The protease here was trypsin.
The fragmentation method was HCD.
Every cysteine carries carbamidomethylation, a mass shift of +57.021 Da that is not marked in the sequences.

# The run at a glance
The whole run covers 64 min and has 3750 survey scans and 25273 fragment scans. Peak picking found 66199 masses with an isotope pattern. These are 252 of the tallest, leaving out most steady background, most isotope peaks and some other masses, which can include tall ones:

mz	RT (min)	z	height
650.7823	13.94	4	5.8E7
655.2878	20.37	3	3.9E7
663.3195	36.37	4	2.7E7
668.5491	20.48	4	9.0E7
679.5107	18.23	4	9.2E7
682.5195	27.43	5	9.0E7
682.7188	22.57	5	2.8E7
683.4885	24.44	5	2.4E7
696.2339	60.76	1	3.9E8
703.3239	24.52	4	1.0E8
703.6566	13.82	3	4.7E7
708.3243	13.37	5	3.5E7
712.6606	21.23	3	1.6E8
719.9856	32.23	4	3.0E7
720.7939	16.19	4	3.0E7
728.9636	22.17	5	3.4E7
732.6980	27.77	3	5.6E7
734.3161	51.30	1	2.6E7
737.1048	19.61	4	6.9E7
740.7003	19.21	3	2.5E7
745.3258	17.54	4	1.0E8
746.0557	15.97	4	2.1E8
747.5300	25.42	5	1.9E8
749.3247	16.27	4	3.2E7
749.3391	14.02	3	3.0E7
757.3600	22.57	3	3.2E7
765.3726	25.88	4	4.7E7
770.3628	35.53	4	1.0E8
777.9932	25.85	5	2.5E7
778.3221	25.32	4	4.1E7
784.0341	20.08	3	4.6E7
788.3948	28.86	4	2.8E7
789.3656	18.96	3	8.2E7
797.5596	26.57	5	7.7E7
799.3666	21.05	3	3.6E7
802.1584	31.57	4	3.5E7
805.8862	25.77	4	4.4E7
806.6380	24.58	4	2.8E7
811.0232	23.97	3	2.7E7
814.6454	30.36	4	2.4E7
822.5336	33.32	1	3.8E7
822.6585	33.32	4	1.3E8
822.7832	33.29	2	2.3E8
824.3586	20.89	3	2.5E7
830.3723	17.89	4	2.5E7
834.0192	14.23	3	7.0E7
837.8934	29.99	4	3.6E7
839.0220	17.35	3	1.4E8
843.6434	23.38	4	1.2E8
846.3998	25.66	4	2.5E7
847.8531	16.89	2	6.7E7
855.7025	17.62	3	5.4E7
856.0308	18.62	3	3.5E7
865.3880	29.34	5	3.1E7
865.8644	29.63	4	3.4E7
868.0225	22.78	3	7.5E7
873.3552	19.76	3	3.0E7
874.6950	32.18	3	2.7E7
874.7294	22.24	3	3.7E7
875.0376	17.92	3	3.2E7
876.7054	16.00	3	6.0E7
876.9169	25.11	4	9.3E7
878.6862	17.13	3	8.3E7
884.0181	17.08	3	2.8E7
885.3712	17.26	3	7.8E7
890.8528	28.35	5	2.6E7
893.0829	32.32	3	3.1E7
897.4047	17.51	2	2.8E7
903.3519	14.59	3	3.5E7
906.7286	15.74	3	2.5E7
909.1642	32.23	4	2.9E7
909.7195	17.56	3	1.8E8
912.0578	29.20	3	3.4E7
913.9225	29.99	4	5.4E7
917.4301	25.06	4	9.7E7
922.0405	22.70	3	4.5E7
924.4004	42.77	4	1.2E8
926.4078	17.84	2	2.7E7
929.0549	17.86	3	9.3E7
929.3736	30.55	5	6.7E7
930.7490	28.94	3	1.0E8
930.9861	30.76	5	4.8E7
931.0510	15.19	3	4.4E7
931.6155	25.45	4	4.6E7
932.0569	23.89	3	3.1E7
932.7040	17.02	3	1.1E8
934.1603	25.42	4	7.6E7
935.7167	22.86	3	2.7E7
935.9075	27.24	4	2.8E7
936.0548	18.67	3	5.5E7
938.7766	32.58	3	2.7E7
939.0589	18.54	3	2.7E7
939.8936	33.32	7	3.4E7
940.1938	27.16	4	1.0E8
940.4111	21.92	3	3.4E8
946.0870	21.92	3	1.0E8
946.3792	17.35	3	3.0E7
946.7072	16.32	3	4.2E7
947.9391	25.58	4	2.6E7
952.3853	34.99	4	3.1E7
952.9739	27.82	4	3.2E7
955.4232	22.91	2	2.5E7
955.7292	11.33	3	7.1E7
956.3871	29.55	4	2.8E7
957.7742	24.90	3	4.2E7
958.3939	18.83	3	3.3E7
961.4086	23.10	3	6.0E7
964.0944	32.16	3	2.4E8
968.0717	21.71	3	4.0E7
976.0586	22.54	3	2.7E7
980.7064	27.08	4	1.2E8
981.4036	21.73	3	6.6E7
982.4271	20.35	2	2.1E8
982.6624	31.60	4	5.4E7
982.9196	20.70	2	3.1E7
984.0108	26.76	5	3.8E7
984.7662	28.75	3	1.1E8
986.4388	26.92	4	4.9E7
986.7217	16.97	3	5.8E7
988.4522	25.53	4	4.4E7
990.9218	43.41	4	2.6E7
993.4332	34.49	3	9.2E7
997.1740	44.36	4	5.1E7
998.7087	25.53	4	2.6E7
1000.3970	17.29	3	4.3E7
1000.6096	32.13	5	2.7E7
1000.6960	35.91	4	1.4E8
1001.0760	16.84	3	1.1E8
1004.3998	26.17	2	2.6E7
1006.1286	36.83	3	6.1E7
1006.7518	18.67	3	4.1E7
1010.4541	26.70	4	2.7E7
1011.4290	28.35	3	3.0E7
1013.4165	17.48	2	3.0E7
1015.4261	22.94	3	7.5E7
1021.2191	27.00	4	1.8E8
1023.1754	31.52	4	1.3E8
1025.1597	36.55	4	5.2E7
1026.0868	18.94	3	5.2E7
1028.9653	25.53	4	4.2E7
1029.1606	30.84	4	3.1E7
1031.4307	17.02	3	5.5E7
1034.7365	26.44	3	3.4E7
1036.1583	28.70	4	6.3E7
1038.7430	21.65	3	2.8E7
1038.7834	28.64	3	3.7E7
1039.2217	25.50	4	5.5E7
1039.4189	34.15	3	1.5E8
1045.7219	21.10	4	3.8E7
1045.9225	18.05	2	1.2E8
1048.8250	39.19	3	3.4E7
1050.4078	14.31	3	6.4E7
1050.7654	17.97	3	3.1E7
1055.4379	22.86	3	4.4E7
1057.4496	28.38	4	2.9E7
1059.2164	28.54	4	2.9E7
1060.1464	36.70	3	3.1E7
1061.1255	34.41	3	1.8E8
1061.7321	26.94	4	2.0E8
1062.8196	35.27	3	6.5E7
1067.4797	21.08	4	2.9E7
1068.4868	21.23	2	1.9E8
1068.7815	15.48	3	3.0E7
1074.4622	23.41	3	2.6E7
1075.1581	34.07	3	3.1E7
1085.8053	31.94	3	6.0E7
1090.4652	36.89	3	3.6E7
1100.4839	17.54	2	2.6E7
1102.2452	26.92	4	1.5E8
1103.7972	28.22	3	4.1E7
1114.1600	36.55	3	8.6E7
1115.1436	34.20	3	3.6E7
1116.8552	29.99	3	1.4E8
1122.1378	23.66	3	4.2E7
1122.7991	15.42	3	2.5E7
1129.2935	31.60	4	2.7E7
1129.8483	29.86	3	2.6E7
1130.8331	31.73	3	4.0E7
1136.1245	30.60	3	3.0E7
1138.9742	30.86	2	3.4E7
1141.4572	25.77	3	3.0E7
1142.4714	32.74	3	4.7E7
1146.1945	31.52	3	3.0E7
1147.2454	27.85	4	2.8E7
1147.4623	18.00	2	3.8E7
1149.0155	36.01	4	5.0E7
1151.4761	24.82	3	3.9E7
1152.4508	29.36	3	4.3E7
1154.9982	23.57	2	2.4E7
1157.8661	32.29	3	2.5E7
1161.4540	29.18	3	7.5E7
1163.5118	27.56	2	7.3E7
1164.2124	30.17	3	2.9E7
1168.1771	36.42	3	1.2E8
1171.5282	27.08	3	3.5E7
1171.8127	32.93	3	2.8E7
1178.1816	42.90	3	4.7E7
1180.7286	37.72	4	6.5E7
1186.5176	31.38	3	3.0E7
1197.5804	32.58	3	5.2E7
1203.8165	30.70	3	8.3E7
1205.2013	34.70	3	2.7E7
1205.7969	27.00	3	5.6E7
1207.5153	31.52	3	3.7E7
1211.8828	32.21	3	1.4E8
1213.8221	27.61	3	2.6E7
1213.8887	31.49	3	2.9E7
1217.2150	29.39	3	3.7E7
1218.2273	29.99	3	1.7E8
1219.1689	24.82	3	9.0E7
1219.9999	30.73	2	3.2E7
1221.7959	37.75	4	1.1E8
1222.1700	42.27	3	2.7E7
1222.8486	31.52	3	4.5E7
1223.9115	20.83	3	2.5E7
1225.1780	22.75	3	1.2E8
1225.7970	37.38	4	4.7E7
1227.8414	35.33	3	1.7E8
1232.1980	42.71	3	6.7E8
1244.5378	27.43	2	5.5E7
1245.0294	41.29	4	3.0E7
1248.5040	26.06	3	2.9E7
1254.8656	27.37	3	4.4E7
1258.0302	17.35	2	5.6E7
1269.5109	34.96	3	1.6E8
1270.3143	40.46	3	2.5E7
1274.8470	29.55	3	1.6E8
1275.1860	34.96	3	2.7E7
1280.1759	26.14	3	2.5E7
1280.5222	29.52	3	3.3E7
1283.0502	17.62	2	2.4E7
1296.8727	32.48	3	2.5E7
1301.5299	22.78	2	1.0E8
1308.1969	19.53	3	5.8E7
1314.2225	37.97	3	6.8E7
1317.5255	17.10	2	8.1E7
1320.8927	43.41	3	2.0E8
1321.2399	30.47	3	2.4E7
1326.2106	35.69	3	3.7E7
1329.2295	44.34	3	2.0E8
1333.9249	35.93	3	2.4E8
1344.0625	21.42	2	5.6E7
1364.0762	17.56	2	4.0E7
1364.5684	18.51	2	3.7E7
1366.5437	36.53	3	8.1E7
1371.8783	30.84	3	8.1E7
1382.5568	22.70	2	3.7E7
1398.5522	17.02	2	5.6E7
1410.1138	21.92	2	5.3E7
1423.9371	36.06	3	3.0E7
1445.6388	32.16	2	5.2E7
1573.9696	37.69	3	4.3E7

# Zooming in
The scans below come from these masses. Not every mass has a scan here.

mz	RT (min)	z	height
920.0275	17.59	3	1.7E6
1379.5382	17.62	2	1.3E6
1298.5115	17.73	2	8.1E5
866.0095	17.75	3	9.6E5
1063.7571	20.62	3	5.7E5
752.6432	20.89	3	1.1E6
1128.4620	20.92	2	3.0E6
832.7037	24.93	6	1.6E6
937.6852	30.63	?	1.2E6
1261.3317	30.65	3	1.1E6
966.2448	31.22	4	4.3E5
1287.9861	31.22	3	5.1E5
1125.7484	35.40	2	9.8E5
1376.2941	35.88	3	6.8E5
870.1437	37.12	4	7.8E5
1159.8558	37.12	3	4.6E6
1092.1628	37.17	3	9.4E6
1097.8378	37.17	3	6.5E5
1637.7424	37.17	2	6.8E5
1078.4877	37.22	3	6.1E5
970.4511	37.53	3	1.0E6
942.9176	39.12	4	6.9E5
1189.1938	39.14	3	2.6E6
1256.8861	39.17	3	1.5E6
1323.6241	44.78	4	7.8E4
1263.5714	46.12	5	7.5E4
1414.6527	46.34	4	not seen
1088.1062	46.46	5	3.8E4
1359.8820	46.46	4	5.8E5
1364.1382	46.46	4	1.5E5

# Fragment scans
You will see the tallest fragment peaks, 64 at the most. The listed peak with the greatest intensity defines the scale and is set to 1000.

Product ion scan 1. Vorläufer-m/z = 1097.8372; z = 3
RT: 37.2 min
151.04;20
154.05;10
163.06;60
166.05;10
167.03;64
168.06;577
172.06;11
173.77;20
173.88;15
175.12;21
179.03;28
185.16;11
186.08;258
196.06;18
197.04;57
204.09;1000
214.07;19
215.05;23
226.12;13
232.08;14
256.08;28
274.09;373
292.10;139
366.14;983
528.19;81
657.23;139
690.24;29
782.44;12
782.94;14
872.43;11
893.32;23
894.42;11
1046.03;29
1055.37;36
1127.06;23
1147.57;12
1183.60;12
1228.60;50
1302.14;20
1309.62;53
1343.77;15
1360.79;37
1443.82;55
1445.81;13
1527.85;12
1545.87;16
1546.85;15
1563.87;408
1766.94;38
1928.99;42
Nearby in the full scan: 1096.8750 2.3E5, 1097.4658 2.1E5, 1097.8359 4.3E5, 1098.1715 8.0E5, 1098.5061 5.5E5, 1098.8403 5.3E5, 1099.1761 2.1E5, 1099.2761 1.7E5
Peptide call: unidentified

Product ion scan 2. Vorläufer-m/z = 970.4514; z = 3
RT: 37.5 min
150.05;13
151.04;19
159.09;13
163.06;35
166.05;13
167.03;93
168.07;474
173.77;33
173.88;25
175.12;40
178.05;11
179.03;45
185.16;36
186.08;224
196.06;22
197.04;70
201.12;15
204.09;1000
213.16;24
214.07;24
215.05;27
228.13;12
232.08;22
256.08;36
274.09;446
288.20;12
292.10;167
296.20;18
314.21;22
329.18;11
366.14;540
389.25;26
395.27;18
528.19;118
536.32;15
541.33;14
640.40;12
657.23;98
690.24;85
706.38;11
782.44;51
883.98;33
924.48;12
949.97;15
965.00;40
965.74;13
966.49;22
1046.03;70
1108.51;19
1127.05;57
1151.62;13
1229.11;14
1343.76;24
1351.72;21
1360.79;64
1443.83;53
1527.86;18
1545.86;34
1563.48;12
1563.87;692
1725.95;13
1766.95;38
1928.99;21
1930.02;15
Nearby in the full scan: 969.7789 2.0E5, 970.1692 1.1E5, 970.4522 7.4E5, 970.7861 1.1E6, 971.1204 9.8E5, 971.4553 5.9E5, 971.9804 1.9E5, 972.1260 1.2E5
Peptide call: VITVQVAN(+1548.54)FTLR
ID confidence: strong
Assignments: 168.07 = HexNAc-2H2O, 175.12 = y1+, 185.16 = a2+, 186.08 = HexNAc-H2O, 201.12 = internal-TV, 204.09 = HexNAc, 213.16 = b2+, 228.13 = internal-VQ, 274.09 = NeuAc-H2O, 288.20 = y2+, 292.10 = NeuAc, 296.20 = b3-H2O+, 314.21 = b3+, 329.18 = internal-TVQ, 366.14 = HexHexNAc, 389.25 = y3+, 395.27 = b4-H2O+, 528.19 = Hex2HexNAc, 536.32 = y4+, 541.33 = b5+, 640.40 = b6+, 657.23 = HexHexNAcNeuAc, 782.44 = Y1++, 883.98 = Y2++, 965.00 = Y3++, 1046.03 = Y4++, 1127.05 = Y5++, 1360.79 = Y0+, 1563.87 = Y1+, 1766.95 = Y2+, 1928.99 = Y3+

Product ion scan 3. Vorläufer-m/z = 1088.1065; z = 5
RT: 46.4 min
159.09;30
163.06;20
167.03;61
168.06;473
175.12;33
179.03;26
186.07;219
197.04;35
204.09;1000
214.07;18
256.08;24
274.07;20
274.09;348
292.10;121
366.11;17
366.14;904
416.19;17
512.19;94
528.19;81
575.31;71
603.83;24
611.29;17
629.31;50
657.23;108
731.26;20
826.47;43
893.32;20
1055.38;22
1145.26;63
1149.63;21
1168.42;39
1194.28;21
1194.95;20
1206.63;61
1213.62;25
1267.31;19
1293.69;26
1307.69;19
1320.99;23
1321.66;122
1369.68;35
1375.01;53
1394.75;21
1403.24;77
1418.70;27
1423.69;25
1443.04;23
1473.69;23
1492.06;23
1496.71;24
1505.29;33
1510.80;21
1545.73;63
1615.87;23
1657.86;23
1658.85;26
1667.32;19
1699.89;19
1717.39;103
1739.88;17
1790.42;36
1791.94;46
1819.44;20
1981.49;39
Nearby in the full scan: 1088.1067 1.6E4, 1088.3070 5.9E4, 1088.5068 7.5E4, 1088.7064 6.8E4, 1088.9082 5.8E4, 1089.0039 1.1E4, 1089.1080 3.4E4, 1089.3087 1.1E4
Peptide call: TAGWNVPIGTLRPFLNWTGPPEPIEAAVAR, glycosylated (about 2206 Da of glycan, composition uncertain)
ID confidence: strong
Assignments: 159.09 = imm W, 168.06 = HexNAc-2H2O, 175.12 = y1+, 186.07 = HexNAc-H2O, 204.09 = HexNAc, 274.09 = NeuAc-H2O, 292.10 = NeuAc, 366.14 = HexHexNAc, 416.19 = b4+, 512.19 = HexHexNAcFuc, 528.19 = Hex2HexNAc, 575.31 = y11++, 603.83 = y12++, 611.29 = b6-H2O+, 629.31 = b6+, 657.23 = HexHexNAcNeuAc, 826.47 = y8+, 1145.26 = Y1+++, 1149.63 = y11+, 1206.63 = y12+, 1307.69 = y13+, 1320.99 = Y4+++, 1375.01 = Y5+++, 1510.80 = b14+, 1615.87 = Y0++, 1717.39 = Y1++, 1790.42 = Y1+Fuc++

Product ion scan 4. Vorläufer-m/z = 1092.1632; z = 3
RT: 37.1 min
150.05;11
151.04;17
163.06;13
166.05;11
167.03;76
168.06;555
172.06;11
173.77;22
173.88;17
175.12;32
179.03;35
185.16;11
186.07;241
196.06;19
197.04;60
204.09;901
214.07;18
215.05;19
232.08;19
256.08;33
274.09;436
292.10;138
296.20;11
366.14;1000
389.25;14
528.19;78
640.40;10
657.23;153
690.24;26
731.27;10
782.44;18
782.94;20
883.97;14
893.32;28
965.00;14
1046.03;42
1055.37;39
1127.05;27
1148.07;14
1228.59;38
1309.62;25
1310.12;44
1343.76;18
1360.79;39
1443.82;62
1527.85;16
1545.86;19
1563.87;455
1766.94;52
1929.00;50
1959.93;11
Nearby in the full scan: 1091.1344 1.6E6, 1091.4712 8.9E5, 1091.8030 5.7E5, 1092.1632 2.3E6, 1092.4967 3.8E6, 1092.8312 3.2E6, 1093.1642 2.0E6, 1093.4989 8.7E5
Peptide call: VITVQVAN(+1913.68)FTLR
ID confidence: strong
Assignments: 168.06 = HexNAc-2H2O, 175.12 = y1+, 185.16 = a2+, 186.07 = HexNAc-H2O, 204.09 = HexNAc, 274.09 = NeuAc-H2O, 292.10 = NeuAc, 296.20 = b3-H2O+, 366.14 = HexHexNAc, 389.25 = y3+, 528.19 = Hex2HexNAc, 640.40 = b6+, 657.23 = HexHexNAcNeuAc, 782.44 = Y1++, 782.94 = Y1++ isotope, 883.97 = Y2++, 965.00 = Y3++, 1046.03 = Y4++, 1127.05 = Y5++, 1360.79 = Y0+, 1563.87 = Y1+, 1766.94 = Y2+, 1929.00 = Y3+

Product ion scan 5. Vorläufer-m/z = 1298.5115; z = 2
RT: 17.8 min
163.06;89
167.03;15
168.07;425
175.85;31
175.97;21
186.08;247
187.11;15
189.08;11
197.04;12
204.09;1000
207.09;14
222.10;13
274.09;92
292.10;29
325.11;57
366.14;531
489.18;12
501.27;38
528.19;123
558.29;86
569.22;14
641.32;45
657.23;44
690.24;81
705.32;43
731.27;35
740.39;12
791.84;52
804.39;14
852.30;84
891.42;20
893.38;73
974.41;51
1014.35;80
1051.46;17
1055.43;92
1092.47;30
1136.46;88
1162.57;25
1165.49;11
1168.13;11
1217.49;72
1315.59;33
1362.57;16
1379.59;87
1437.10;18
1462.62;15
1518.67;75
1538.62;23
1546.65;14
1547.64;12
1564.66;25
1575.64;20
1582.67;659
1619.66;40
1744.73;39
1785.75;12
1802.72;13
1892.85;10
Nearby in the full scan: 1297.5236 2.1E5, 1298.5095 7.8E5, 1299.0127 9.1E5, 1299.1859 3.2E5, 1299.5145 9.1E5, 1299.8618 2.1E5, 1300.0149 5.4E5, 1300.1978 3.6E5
Peptide call: DVNCSVM(+15.99)GPQEK with an N-glycan of about 1216 Da, composition not settled
ID confidence: strong
Assignments: 168.07 = HexNAc-2H2O, 186.08 = HexNAc-H2O, 187.11 = a2+, 204.09 = HexNAc, 366.14 = HexHexNAc, 489.18 = b4+, 501.27 = y4+, 528.19 = Hex2HexNAc, 558.29 = y5+, 641.32 = y6-CH4SO+, 705.32 = y6+, 740.39 = y7-CH4SO+, 791.84 = Y1++, 804.39 = y7+, 891.42 = y8+, 893.38 = Y2++, 974.41 = Y3++, 1051.46 = y9+, 1055.43 = Y4++, 1136.46 = Y5++, 1165.49 = y10+, 1379.59 = Y0+, 1582.67 = Y1+, 1785.75 = Y2+

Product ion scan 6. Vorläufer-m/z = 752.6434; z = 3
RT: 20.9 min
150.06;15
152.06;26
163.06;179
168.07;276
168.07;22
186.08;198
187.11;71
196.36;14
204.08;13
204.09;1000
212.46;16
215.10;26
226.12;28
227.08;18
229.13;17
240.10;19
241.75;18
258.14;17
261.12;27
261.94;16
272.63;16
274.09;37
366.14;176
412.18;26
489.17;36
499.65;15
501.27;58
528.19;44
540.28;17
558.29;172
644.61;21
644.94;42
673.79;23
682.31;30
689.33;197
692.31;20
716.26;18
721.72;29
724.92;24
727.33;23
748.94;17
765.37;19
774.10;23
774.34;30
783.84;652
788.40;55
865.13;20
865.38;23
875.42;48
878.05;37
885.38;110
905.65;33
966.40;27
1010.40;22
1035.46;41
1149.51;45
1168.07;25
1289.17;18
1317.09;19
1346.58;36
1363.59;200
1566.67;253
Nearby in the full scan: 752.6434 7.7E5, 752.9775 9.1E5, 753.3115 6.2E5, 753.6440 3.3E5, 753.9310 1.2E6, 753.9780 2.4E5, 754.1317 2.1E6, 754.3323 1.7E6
Peptide call: DVN(+892.32)CSVMGPQEK
ID confidence: strong
Assignments: 168.07 = HexNAc-2H2O, 186.08 = HexNAc-H2O, 187.11 = a2+, 204.09 = HexNAc, 215.10 = b2+, 226.12 = internal-PQ, 258.14 = y2-H2O+, 366.14 = HexHexNAc, 412.18 = internal-GPQE, 489.17 = b4+, 501.27 = y4+, 528.19 = Hex2HexNAc, 540.28 = y5-H2O+, 558.29 = y5+, 644.61 = Y3+++, 644.94 = Y3+++ isotope, 682.31 = Y0++, 689.33 = y6+, 783.84 = Y1++, 788.40 = y7+, 875.42 = y8+, 885.38 = Y2++, 966.40 = Y3++, 1035.46 = y9+, 1149.51 = y10+, 1363.59 = Y0+, 1566.67 = Y1+

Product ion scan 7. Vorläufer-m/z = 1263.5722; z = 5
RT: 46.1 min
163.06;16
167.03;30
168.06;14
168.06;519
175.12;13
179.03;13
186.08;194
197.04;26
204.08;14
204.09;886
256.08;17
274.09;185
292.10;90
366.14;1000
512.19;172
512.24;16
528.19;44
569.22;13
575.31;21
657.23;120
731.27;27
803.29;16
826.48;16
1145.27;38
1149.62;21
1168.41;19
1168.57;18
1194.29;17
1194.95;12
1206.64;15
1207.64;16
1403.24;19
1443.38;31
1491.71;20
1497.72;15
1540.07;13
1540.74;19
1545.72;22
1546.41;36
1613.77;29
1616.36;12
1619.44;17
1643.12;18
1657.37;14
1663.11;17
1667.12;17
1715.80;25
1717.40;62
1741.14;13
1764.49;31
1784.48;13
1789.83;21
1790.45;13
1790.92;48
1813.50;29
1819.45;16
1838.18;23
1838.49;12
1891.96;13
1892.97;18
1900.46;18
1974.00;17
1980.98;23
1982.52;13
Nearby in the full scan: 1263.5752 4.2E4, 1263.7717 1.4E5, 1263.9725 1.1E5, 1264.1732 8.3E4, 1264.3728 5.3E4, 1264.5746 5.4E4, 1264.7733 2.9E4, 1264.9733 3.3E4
Peptide call: no reliable match

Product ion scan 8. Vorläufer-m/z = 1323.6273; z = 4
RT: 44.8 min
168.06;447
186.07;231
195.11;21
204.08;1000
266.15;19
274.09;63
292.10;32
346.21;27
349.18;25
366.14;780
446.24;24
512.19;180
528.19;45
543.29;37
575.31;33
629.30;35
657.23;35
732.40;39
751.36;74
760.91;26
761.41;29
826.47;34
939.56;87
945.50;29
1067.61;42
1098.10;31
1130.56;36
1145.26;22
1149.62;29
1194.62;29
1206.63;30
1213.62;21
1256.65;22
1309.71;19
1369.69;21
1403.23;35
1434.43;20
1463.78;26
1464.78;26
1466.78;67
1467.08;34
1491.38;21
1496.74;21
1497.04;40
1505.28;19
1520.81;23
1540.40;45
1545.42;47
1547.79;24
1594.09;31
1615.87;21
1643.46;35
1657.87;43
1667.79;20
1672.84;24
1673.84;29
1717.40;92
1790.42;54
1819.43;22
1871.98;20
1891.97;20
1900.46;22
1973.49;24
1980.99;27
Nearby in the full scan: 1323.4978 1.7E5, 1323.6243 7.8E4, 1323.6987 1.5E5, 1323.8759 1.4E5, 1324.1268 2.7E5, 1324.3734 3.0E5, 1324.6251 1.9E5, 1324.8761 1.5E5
Peptide call: unidentified

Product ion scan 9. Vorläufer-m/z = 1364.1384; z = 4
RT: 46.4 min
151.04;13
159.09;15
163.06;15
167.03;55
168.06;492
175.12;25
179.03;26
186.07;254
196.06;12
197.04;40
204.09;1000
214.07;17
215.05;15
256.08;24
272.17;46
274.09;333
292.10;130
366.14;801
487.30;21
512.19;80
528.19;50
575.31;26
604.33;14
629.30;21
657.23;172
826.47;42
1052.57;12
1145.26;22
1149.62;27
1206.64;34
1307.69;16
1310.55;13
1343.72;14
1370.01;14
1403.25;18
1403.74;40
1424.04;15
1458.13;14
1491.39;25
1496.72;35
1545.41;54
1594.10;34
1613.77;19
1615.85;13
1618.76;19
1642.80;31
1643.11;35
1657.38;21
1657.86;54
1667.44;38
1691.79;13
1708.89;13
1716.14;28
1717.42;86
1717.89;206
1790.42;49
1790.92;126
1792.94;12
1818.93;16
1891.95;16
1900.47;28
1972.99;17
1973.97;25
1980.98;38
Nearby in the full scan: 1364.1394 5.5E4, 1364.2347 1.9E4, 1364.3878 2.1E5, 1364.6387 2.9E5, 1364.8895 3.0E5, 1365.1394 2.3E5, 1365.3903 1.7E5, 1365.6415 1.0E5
Peptide call: TAGWNVPIGTLRPFLN(+2221.79)WTGPPEPIEAAVAR picked at isotope +1
ID confidence: strong
Assignments: 159.09 = imm W, 168.06 = HexNAc-2H2O, 175.12 = y1+, 186.07 = HexNAc-H2O, 204.09 = HexNAc, 274.09 = NeuAc-H2O, 292.10 = NeuAc, 366.14 = HexHexNAc, 487.30 = y5+, 512.19 = HexHexNAcFuc, 528.19 = Hex2HexNAc, 575.31 = y11++, 629.30 = b6+, 657.23 = HexHexNAcNeuAc, 826.47 = y8+, 1052.57 = y10+, 1145.26 = Y1+++, 1149.62 = y11+, 1206.64 = y12+, 1307.69 = y13+, 1615.85 = Y0++, 1790.42 = Y1+Fuc++, 1790.92 = Y1+Fuc++ isotope, 1818.93 = Y2++, 1891.95 = Y2+Fuc++, 1980.98 = Y4++

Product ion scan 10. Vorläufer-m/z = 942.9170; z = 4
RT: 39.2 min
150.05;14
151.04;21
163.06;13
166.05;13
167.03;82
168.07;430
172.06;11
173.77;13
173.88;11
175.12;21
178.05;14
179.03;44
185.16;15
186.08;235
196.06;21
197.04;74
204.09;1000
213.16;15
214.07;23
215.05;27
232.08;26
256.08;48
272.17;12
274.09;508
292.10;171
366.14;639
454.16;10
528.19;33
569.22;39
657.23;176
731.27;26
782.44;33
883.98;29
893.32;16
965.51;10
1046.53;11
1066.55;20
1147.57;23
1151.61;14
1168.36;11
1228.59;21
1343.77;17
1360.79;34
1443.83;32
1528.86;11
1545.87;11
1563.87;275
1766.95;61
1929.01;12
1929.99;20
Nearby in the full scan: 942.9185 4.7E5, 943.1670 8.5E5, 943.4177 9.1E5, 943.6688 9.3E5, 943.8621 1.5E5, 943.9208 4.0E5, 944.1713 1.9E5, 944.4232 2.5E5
Peptide call: no peptide assigned

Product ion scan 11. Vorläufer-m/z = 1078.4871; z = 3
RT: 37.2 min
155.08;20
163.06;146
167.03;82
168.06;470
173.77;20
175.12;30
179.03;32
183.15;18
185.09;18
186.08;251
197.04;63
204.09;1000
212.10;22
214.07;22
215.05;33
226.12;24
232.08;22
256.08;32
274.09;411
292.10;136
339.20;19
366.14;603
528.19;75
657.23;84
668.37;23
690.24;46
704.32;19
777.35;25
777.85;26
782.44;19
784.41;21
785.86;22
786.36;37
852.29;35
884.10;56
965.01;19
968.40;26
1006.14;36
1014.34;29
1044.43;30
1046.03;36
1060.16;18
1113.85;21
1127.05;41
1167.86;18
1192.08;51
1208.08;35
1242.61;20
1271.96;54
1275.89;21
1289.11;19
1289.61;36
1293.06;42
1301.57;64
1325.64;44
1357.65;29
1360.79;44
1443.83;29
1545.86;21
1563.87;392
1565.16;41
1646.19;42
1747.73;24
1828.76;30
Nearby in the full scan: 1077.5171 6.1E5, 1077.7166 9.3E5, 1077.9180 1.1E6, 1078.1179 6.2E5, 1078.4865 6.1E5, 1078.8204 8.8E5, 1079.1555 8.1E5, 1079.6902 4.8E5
Peptide call: unidentified

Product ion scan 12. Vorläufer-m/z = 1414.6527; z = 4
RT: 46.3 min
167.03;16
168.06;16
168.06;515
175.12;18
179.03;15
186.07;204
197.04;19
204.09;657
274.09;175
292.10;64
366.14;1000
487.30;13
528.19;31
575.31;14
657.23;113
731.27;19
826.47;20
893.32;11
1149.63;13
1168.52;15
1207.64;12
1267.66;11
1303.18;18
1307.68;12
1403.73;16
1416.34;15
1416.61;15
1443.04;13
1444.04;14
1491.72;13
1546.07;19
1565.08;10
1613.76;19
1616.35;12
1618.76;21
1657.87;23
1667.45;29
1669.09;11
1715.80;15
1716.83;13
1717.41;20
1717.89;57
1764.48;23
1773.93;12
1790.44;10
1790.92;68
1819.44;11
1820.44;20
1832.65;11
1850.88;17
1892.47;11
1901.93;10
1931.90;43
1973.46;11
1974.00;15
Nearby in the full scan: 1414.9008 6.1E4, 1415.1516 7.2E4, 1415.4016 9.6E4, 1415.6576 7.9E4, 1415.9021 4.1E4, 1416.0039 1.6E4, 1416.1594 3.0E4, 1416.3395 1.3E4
Peptide call: no reliable match

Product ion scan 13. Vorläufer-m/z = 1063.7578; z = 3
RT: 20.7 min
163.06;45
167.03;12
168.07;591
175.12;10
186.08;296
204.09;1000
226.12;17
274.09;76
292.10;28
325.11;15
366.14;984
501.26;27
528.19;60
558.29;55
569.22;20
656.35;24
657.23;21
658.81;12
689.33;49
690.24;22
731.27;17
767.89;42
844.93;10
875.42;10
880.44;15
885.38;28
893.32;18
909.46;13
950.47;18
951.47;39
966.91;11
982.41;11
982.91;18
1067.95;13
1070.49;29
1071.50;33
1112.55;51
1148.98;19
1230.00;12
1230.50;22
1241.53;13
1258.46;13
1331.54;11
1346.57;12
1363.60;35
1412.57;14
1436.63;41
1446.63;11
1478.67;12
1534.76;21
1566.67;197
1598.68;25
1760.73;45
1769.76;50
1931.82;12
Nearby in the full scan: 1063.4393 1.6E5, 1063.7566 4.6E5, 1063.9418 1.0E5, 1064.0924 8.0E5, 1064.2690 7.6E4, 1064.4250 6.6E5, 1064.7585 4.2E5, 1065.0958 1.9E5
Peptide call: DVNCSVMGPQEK carrying about 1826 Da of N-glycan of unsettled composition
ID confidence: strong
Assignments: 168.07 = HexNAc-2H2O, 186.08 = HexNAc-H2O, 204.09 = HexNAc, 226.12 = internal-PQ, 366.14 = HexHexNAc, 501.26 = y4+, 528.19 = Hex2HexNAc, 558.29 = y5+, 689.33 = y6+, 875.42 = y8+, 885.38 = Y2++, 1363.60 = Y0+, 1566.67 = Y1+, 1769.76 = Y2+, 1931.82 = Y3+

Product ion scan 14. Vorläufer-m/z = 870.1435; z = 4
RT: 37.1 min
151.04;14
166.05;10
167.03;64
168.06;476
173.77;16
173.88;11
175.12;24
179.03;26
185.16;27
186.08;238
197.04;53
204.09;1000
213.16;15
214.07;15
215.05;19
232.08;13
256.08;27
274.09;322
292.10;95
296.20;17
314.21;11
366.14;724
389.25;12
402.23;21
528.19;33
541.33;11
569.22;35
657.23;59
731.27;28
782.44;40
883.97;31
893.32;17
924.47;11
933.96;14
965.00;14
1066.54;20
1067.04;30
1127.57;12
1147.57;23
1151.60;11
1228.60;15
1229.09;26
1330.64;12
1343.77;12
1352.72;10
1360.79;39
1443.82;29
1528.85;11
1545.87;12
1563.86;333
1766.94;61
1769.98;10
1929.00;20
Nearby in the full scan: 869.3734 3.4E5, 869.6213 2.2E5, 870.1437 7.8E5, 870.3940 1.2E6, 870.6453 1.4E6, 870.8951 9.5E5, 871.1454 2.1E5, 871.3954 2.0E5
Peptide call: VITVQVAN(+2116.76)FTLR
ID confidence: strong
Assignments: 168.06 = HexNAc-2H2O, 175.12 = y1+, 185.16 = a2+, 186.08 = HexNAc-H2O, 204.09 = HexNAc, 213.16 = b2+, 274.09 = NeuAc-H2O, 292.10 = NeuAc, 296.20 = b3-H2O+, 314.21 = b3+, 366.14 = HexHexNAc, 389.25 = y3+, 528.19 = Hex2HexNAc, 541.33 = b5+, 657.23 = HexHexNAcNeuAc, 782.44 = Y1++, 883.97 = Y2++, 965.00 = Y3++, 1360.79 = Y0+, 1563.86 = Y1+, 1766.94 = Y2+, 1929.00 = Y3+

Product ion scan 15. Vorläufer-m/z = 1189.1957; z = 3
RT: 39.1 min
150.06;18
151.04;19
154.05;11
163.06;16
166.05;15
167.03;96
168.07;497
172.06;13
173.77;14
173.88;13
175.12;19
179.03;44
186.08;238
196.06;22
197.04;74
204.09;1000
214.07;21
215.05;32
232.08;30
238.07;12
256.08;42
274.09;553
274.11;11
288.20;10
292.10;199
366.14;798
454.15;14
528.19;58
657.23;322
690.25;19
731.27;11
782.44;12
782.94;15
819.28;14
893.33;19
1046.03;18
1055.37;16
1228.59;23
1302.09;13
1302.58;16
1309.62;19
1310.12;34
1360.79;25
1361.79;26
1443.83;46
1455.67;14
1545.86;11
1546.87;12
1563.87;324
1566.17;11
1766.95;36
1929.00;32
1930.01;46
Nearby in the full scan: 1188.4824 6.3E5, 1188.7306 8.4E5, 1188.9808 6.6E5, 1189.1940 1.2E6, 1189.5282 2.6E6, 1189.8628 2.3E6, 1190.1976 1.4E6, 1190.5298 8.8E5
Peptide call: unidentified

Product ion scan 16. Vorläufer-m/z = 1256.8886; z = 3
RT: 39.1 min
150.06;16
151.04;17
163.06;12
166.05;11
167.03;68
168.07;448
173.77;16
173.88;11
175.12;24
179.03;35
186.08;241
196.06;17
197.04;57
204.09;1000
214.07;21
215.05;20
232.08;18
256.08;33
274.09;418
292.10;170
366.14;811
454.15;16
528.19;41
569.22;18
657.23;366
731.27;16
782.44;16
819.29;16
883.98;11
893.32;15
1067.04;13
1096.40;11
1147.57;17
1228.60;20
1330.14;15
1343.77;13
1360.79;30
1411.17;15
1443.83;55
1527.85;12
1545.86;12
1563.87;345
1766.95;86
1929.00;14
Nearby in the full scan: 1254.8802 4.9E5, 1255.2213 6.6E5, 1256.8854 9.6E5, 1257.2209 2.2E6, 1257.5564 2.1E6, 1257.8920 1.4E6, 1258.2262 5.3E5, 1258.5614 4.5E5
Peptide call: unidentified

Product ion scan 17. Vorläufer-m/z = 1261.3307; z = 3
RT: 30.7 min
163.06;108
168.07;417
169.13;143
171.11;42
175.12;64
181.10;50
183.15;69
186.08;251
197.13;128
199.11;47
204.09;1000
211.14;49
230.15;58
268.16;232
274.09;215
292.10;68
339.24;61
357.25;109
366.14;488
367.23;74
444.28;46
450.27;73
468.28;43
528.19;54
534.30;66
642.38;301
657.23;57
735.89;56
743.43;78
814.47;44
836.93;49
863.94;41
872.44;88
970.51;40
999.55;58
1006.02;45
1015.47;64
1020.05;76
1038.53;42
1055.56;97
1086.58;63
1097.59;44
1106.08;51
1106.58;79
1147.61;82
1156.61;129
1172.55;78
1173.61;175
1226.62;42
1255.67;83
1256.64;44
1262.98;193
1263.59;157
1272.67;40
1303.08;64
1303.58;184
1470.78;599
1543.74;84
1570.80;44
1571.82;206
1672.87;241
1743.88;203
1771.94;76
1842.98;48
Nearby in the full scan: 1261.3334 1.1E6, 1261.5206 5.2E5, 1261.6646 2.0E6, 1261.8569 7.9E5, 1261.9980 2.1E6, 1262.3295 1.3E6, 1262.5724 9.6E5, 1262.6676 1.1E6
Peptide call: TKPLASVTNANTSSTQAAPVAVTTPTVSSGQATPTSPIK
ID confidence: strong
Assignments: 169.13 = internal-PV-CO, 171.11 = internal-VA, 181.10 = internal-TP-H2O, 183.15 = internal-PL-CO, 197.13 = internal-PV, 199.11 = internal-TP, 211.14 = internal-PL, 230.15 = b2+, 268.16 = internal-APV, 339.24 = y3-H2O+, 357.25 = y3+, 367.23 = internal-PVAV, 444.28 = y4+, 468.28 = internal-PLASV, 642.38 = y6+, 735.89 = y15++, 743.43 = y7+, 814.47 = y8+, 836.93 = b17++, 863.94 = b18-NH3++, 872.44 = b18++, 970.51 = b20++, 999.55 = y10+, 1006.02 = b21++, 1020.05 = y21++, 1055.56 = b22++, 1086.58 = y11+, 1097.59 = b11+, 1106.08 = b23++, 1106.58 = b23++ isotope, 1147.61 = b24-H2O++, 1156.61 = b24++, 1173.61 = y12+, 1272.67 = y13+, 1470.78 = y15+, 1570.80 = b33++, 1571.82 = y16+, 1743.88 = b18+, 1771.94 = y18+, 1842.98 = y19+

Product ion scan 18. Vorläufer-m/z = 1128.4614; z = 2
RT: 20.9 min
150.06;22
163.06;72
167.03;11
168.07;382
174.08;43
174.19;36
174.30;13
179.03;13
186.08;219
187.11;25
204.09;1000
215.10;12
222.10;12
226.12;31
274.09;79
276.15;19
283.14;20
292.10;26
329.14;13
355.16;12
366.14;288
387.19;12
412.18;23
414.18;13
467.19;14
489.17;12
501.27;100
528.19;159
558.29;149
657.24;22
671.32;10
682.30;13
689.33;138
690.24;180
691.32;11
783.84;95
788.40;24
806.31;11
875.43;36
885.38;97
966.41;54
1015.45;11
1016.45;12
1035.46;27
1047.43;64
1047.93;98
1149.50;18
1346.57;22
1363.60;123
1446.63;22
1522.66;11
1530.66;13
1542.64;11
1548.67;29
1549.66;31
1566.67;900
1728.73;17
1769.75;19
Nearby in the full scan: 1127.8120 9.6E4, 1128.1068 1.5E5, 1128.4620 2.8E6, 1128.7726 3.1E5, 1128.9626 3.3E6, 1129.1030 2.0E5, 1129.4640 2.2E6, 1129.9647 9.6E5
Peptide call: DVNCSVMGPQEK plus an N-glycan near 892 Da; its composition is open
ID confidence: strong
Assignments: 168.07 = HexNAc-2H2O, 186.08 = HexNAc-H2O, 187.11 = a2+, 204.09 = HexNAc, 215.10 = b2+, 226.12 = internal-PQ, 276.15 = y2+, 283.14 = internal-GPQ, 329.14 = b3+, 355.16 = internal-PQE, 366.14 = HexHexNAc, 387.19 = y3-NH3+, 412.18 = internal-GPQE, 414.18 = internal-MGPQ, 489.17 = b4+, 501.27 = y4+, 528.19 = Hex2HexNAc, 558.29 = y5+, 671.32 = y6-H2O+, 682.30 = Y0++, 689.33 = y6+, 783.84 = Y1++, 788.40 = y7+, 806.31 = b7+, 875.43 = y8+, 885.38 = Y2++, 966.41 = Y3++, 1035.46 = y9+, 1047.43 = Y4++, 1047.93 = Y4++ isotope, 1149.50 = y10+, 1363.60 = Y0+, 1566.67 = Y1+, 1769.75 = Y2+

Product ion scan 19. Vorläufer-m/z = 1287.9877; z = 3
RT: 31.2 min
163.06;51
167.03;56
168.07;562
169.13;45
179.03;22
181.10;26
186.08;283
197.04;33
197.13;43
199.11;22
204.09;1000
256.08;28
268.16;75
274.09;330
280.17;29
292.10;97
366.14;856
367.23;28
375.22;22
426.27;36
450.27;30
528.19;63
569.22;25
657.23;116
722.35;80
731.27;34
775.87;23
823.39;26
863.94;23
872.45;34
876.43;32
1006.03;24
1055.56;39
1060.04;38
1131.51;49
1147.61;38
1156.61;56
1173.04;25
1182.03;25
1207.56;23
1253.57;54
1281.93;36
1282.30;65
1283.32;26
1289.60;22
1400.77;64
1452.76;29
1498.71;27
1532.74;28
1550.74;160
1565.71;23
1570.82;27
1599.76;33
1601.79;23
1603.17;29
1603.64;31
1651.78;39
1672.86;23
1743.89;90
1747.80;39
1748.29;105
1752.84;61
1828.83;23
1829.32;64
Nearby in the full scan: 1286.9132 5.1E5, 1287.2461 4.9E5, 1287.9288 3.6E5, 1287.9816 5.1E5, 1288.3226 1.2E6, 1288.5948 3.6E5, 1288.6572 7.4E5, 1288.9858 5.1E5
Against scan 17, this peptide measures about 79.97 Da heavier. Shared peaks include scan 17's b18+, b18++, b21++, b22++, b24++ and b33++. Moved by the same mass, divided by the ion's charge: scan 17's y6+ to 722.35, y7+ to 823.39, y12+ to 1253.57, y15+ to 1550.74, y15++ to 775.87.
Peptide call: TKPLASVTNANTSSTQAAPVAVTTPTVSSGQATPTS(+79.97)PIK
ID confidence: strong
Assignments: 426.27 = y4-H3PO4+, 722.35 = y6+, 775.87 = y15++, 823.39 = y7+, 863.94 = b18-NH3++, 872.45 = b18++, 876.43 = y8-H2O+, 1006.03 = b21++, 1055.56 = b22++, 1060.04 = y21++, 1147.61 = b24-H2O++, 1156.61 = b24++, 1253.57 = y12+, 1282.30 = p-NH3+++, 1452.76 = y15-H3PO4+, 1532.74 = y31++, 1550.74 = y15+, 1570.82 = b33++, 1601.79 = b16+, 1651.78 = y16+, 1672.86 = b17+, 1743.89 = b18+, 1752.84 = y17+

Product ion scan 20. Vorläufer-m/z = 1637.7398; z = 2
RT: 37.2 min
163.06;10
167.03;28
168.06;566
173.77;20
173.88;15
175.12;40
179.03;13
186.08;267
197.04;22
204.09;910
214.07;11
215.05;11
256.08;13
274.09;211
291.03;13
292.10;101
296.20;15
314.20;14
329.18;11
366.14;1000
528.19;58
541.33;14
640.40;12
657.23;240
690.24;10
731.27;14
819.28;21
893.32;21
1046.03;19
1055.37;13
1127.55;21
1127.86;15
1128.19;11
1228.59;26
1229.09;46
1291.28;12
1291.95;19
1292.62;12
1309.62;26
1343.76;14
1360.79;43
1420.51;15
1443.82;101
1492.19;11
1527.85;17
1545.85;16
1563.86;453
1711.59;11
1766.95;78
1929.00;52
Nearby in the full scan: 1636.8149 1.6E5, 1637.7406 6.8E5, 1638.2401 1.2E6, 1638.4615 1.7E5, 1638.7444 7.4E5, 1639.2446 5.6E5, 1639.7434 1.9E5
Peptide call: VITVQVAN(+1913.68)FTLR
ID confidence: strong
Assignments: 168.06 = HexNAc-2H2O, 175.12 = y1+, 186.08 = HexNAc-H2O, 204.09 = HexNAc, 274.09 = NeuAc-H2O, 292.10 = NeuAc, 296.20 = b3-H2O+, 314.20 = b3+, 329.18 = internal-TVQ, 366.14 = HexHexNAc, 528.19 = Hex2HexNAc, 541.33 = b5+, 640.40 = b6+, 657.23 = HexHexNAcNeuAc, 1046.03 = Y4++, 1360.79 = Y0+, 1563.86 = Y1+, 1766.95 = Y2+, 1929.00 = Y3+

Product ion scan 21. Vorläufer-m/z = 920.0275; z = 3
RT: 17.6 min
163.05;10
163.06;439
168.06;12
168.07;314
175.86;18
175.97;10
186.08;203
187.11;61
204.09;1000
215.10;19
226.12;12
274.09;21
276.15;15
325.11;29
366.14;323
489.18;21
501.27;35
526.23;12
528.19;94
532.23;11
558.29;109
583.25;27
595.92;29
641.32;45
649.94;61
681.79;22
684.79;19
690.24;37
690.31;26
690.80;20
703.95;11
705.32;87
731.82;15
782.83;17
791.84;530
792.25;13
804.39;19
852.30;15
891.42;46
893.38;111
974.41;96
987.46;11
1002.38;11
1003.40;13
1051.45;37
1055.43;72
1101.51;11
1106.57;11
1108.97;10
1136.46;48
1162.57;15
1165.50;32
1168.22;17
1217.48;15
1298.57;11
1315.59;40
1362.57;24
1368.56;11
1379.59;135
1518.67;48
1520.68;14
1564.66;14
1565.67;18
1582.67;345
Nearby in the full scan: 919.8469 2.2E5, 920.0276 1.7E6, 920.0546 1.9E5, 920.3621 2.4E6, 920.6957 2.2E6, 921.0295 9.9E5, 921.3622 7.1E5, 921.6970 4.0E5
Peptide call: DVN(+1378.48)CSVM(+15.99)GPQEK
ID confidence: strong
Assignments: 168.07 = HexNAc-2H2O, 186.08 = HexNAc-H2O, 187.11 = a2+, 204.09 = HexNAc, 215.10 = b2+, 226.12 = internal-PQ, 276.15 = y2+, 366.14 = HexHexNAc, 489.18 = b4+, 501.27 = y4+, 526.23 = y9++, 528.19 = Hex2HexNAc, 558.29 = y5+, 583.25 = y10++, 595.92 = Y2+++, 641.32 = y6-CH4SO+, 649.94 = Y3+++, 703.95 = Y4+++, 705.32 = y6+, 791.84 = Y1++, 804.39 = y7+, 891.42 = y8+, 893.38 = Y2++, 974.41 = Y3++, 987.46 = y9-CH4SO+, 1051.45 = y9+, 1055.43 = Y4++, 1101.51 = y10-CH4SO+, 1136.46 = Y5++, 1165.50 = y10+, 1379.59 = Y0+, 1582.67 = Y1+

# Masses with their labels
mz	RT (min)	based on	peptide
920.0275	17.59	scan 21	DVN(+1378.48)CSVM(+15.99)GPQEK
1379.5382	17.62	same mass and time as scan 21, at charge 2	DVN(+1378.48)CSVM(+15.99)GPQEK
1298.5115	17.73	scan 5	DVNCSVM(+15.99)GPQEK plus an N-glycan near 1216 Da; its composition is open
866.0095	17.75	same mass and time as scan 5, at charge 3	DVNCSVM(+15.99)GPQEK with an N-glycan of about 1216 Da, composition not settled
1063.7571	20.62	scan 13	DVNCSVMGPQEK, glycosylated (about 1826 Da of glycan, composition uncertain)
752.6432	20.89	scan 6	DVN(+892.32)CSVMGPQEK
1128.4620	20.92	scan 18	DVNCSVMGPQEK carrying about 892 Da of N-glycan of unsettled composition
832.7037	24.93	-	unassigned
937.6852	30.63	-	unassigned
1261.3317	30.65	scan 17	TKPLASVTNANTSSTQAAPVAVTTPTVSSGQATPTSPIK
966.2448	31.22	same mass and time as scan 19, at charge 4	TKPLASVTNANTSSTQAAPVAVTTPTVSSGQATPTS(+79.97)PIK
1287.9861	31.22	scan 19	TKPLASVTNANTSSTQAAPVAVTTPTVSSGQATPTS(+79.97)PIK
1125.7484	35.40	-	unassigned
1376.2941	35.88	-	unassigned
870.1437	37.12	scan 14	VITVQVAN(+2116.76)FTLR
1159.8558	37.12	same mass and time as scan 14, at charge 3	VITVQVAN(+2116.76)FTLR
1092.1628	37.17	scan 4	VITVQVAN(+1913.68)FTLR
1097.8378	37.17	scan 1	unassigned
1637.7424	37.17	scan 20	VITVQVAN(+1913.68)FTLR
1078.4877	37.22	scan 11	unassigned
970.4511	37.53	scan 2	VITVQVAN(+1548.54)FTLR
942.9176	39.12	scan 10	unassigned
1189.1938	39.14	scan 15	unassigned
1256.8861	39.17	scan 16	unassigned
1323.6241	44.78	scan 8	unassigned
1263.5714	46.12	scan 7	unassigned
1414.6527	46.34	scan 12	unassigned
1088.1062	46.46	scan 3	TAGWNVPIGTLRPFLNWTGPPEPIEAAVAR with an N-glycan of about 2206 Da, composition not settled
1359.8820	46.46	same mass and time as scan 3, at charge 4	TAGWNVPIGTLRPFLNWTGPPEPIEAAVAR, glycosylated (about 2206 Da of glycan, composition uncertain)
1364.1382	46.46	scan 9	TAGWNVPIGTLRPFLN(+2221.79)WTGPPEPIEAAVAR picked at isotope +1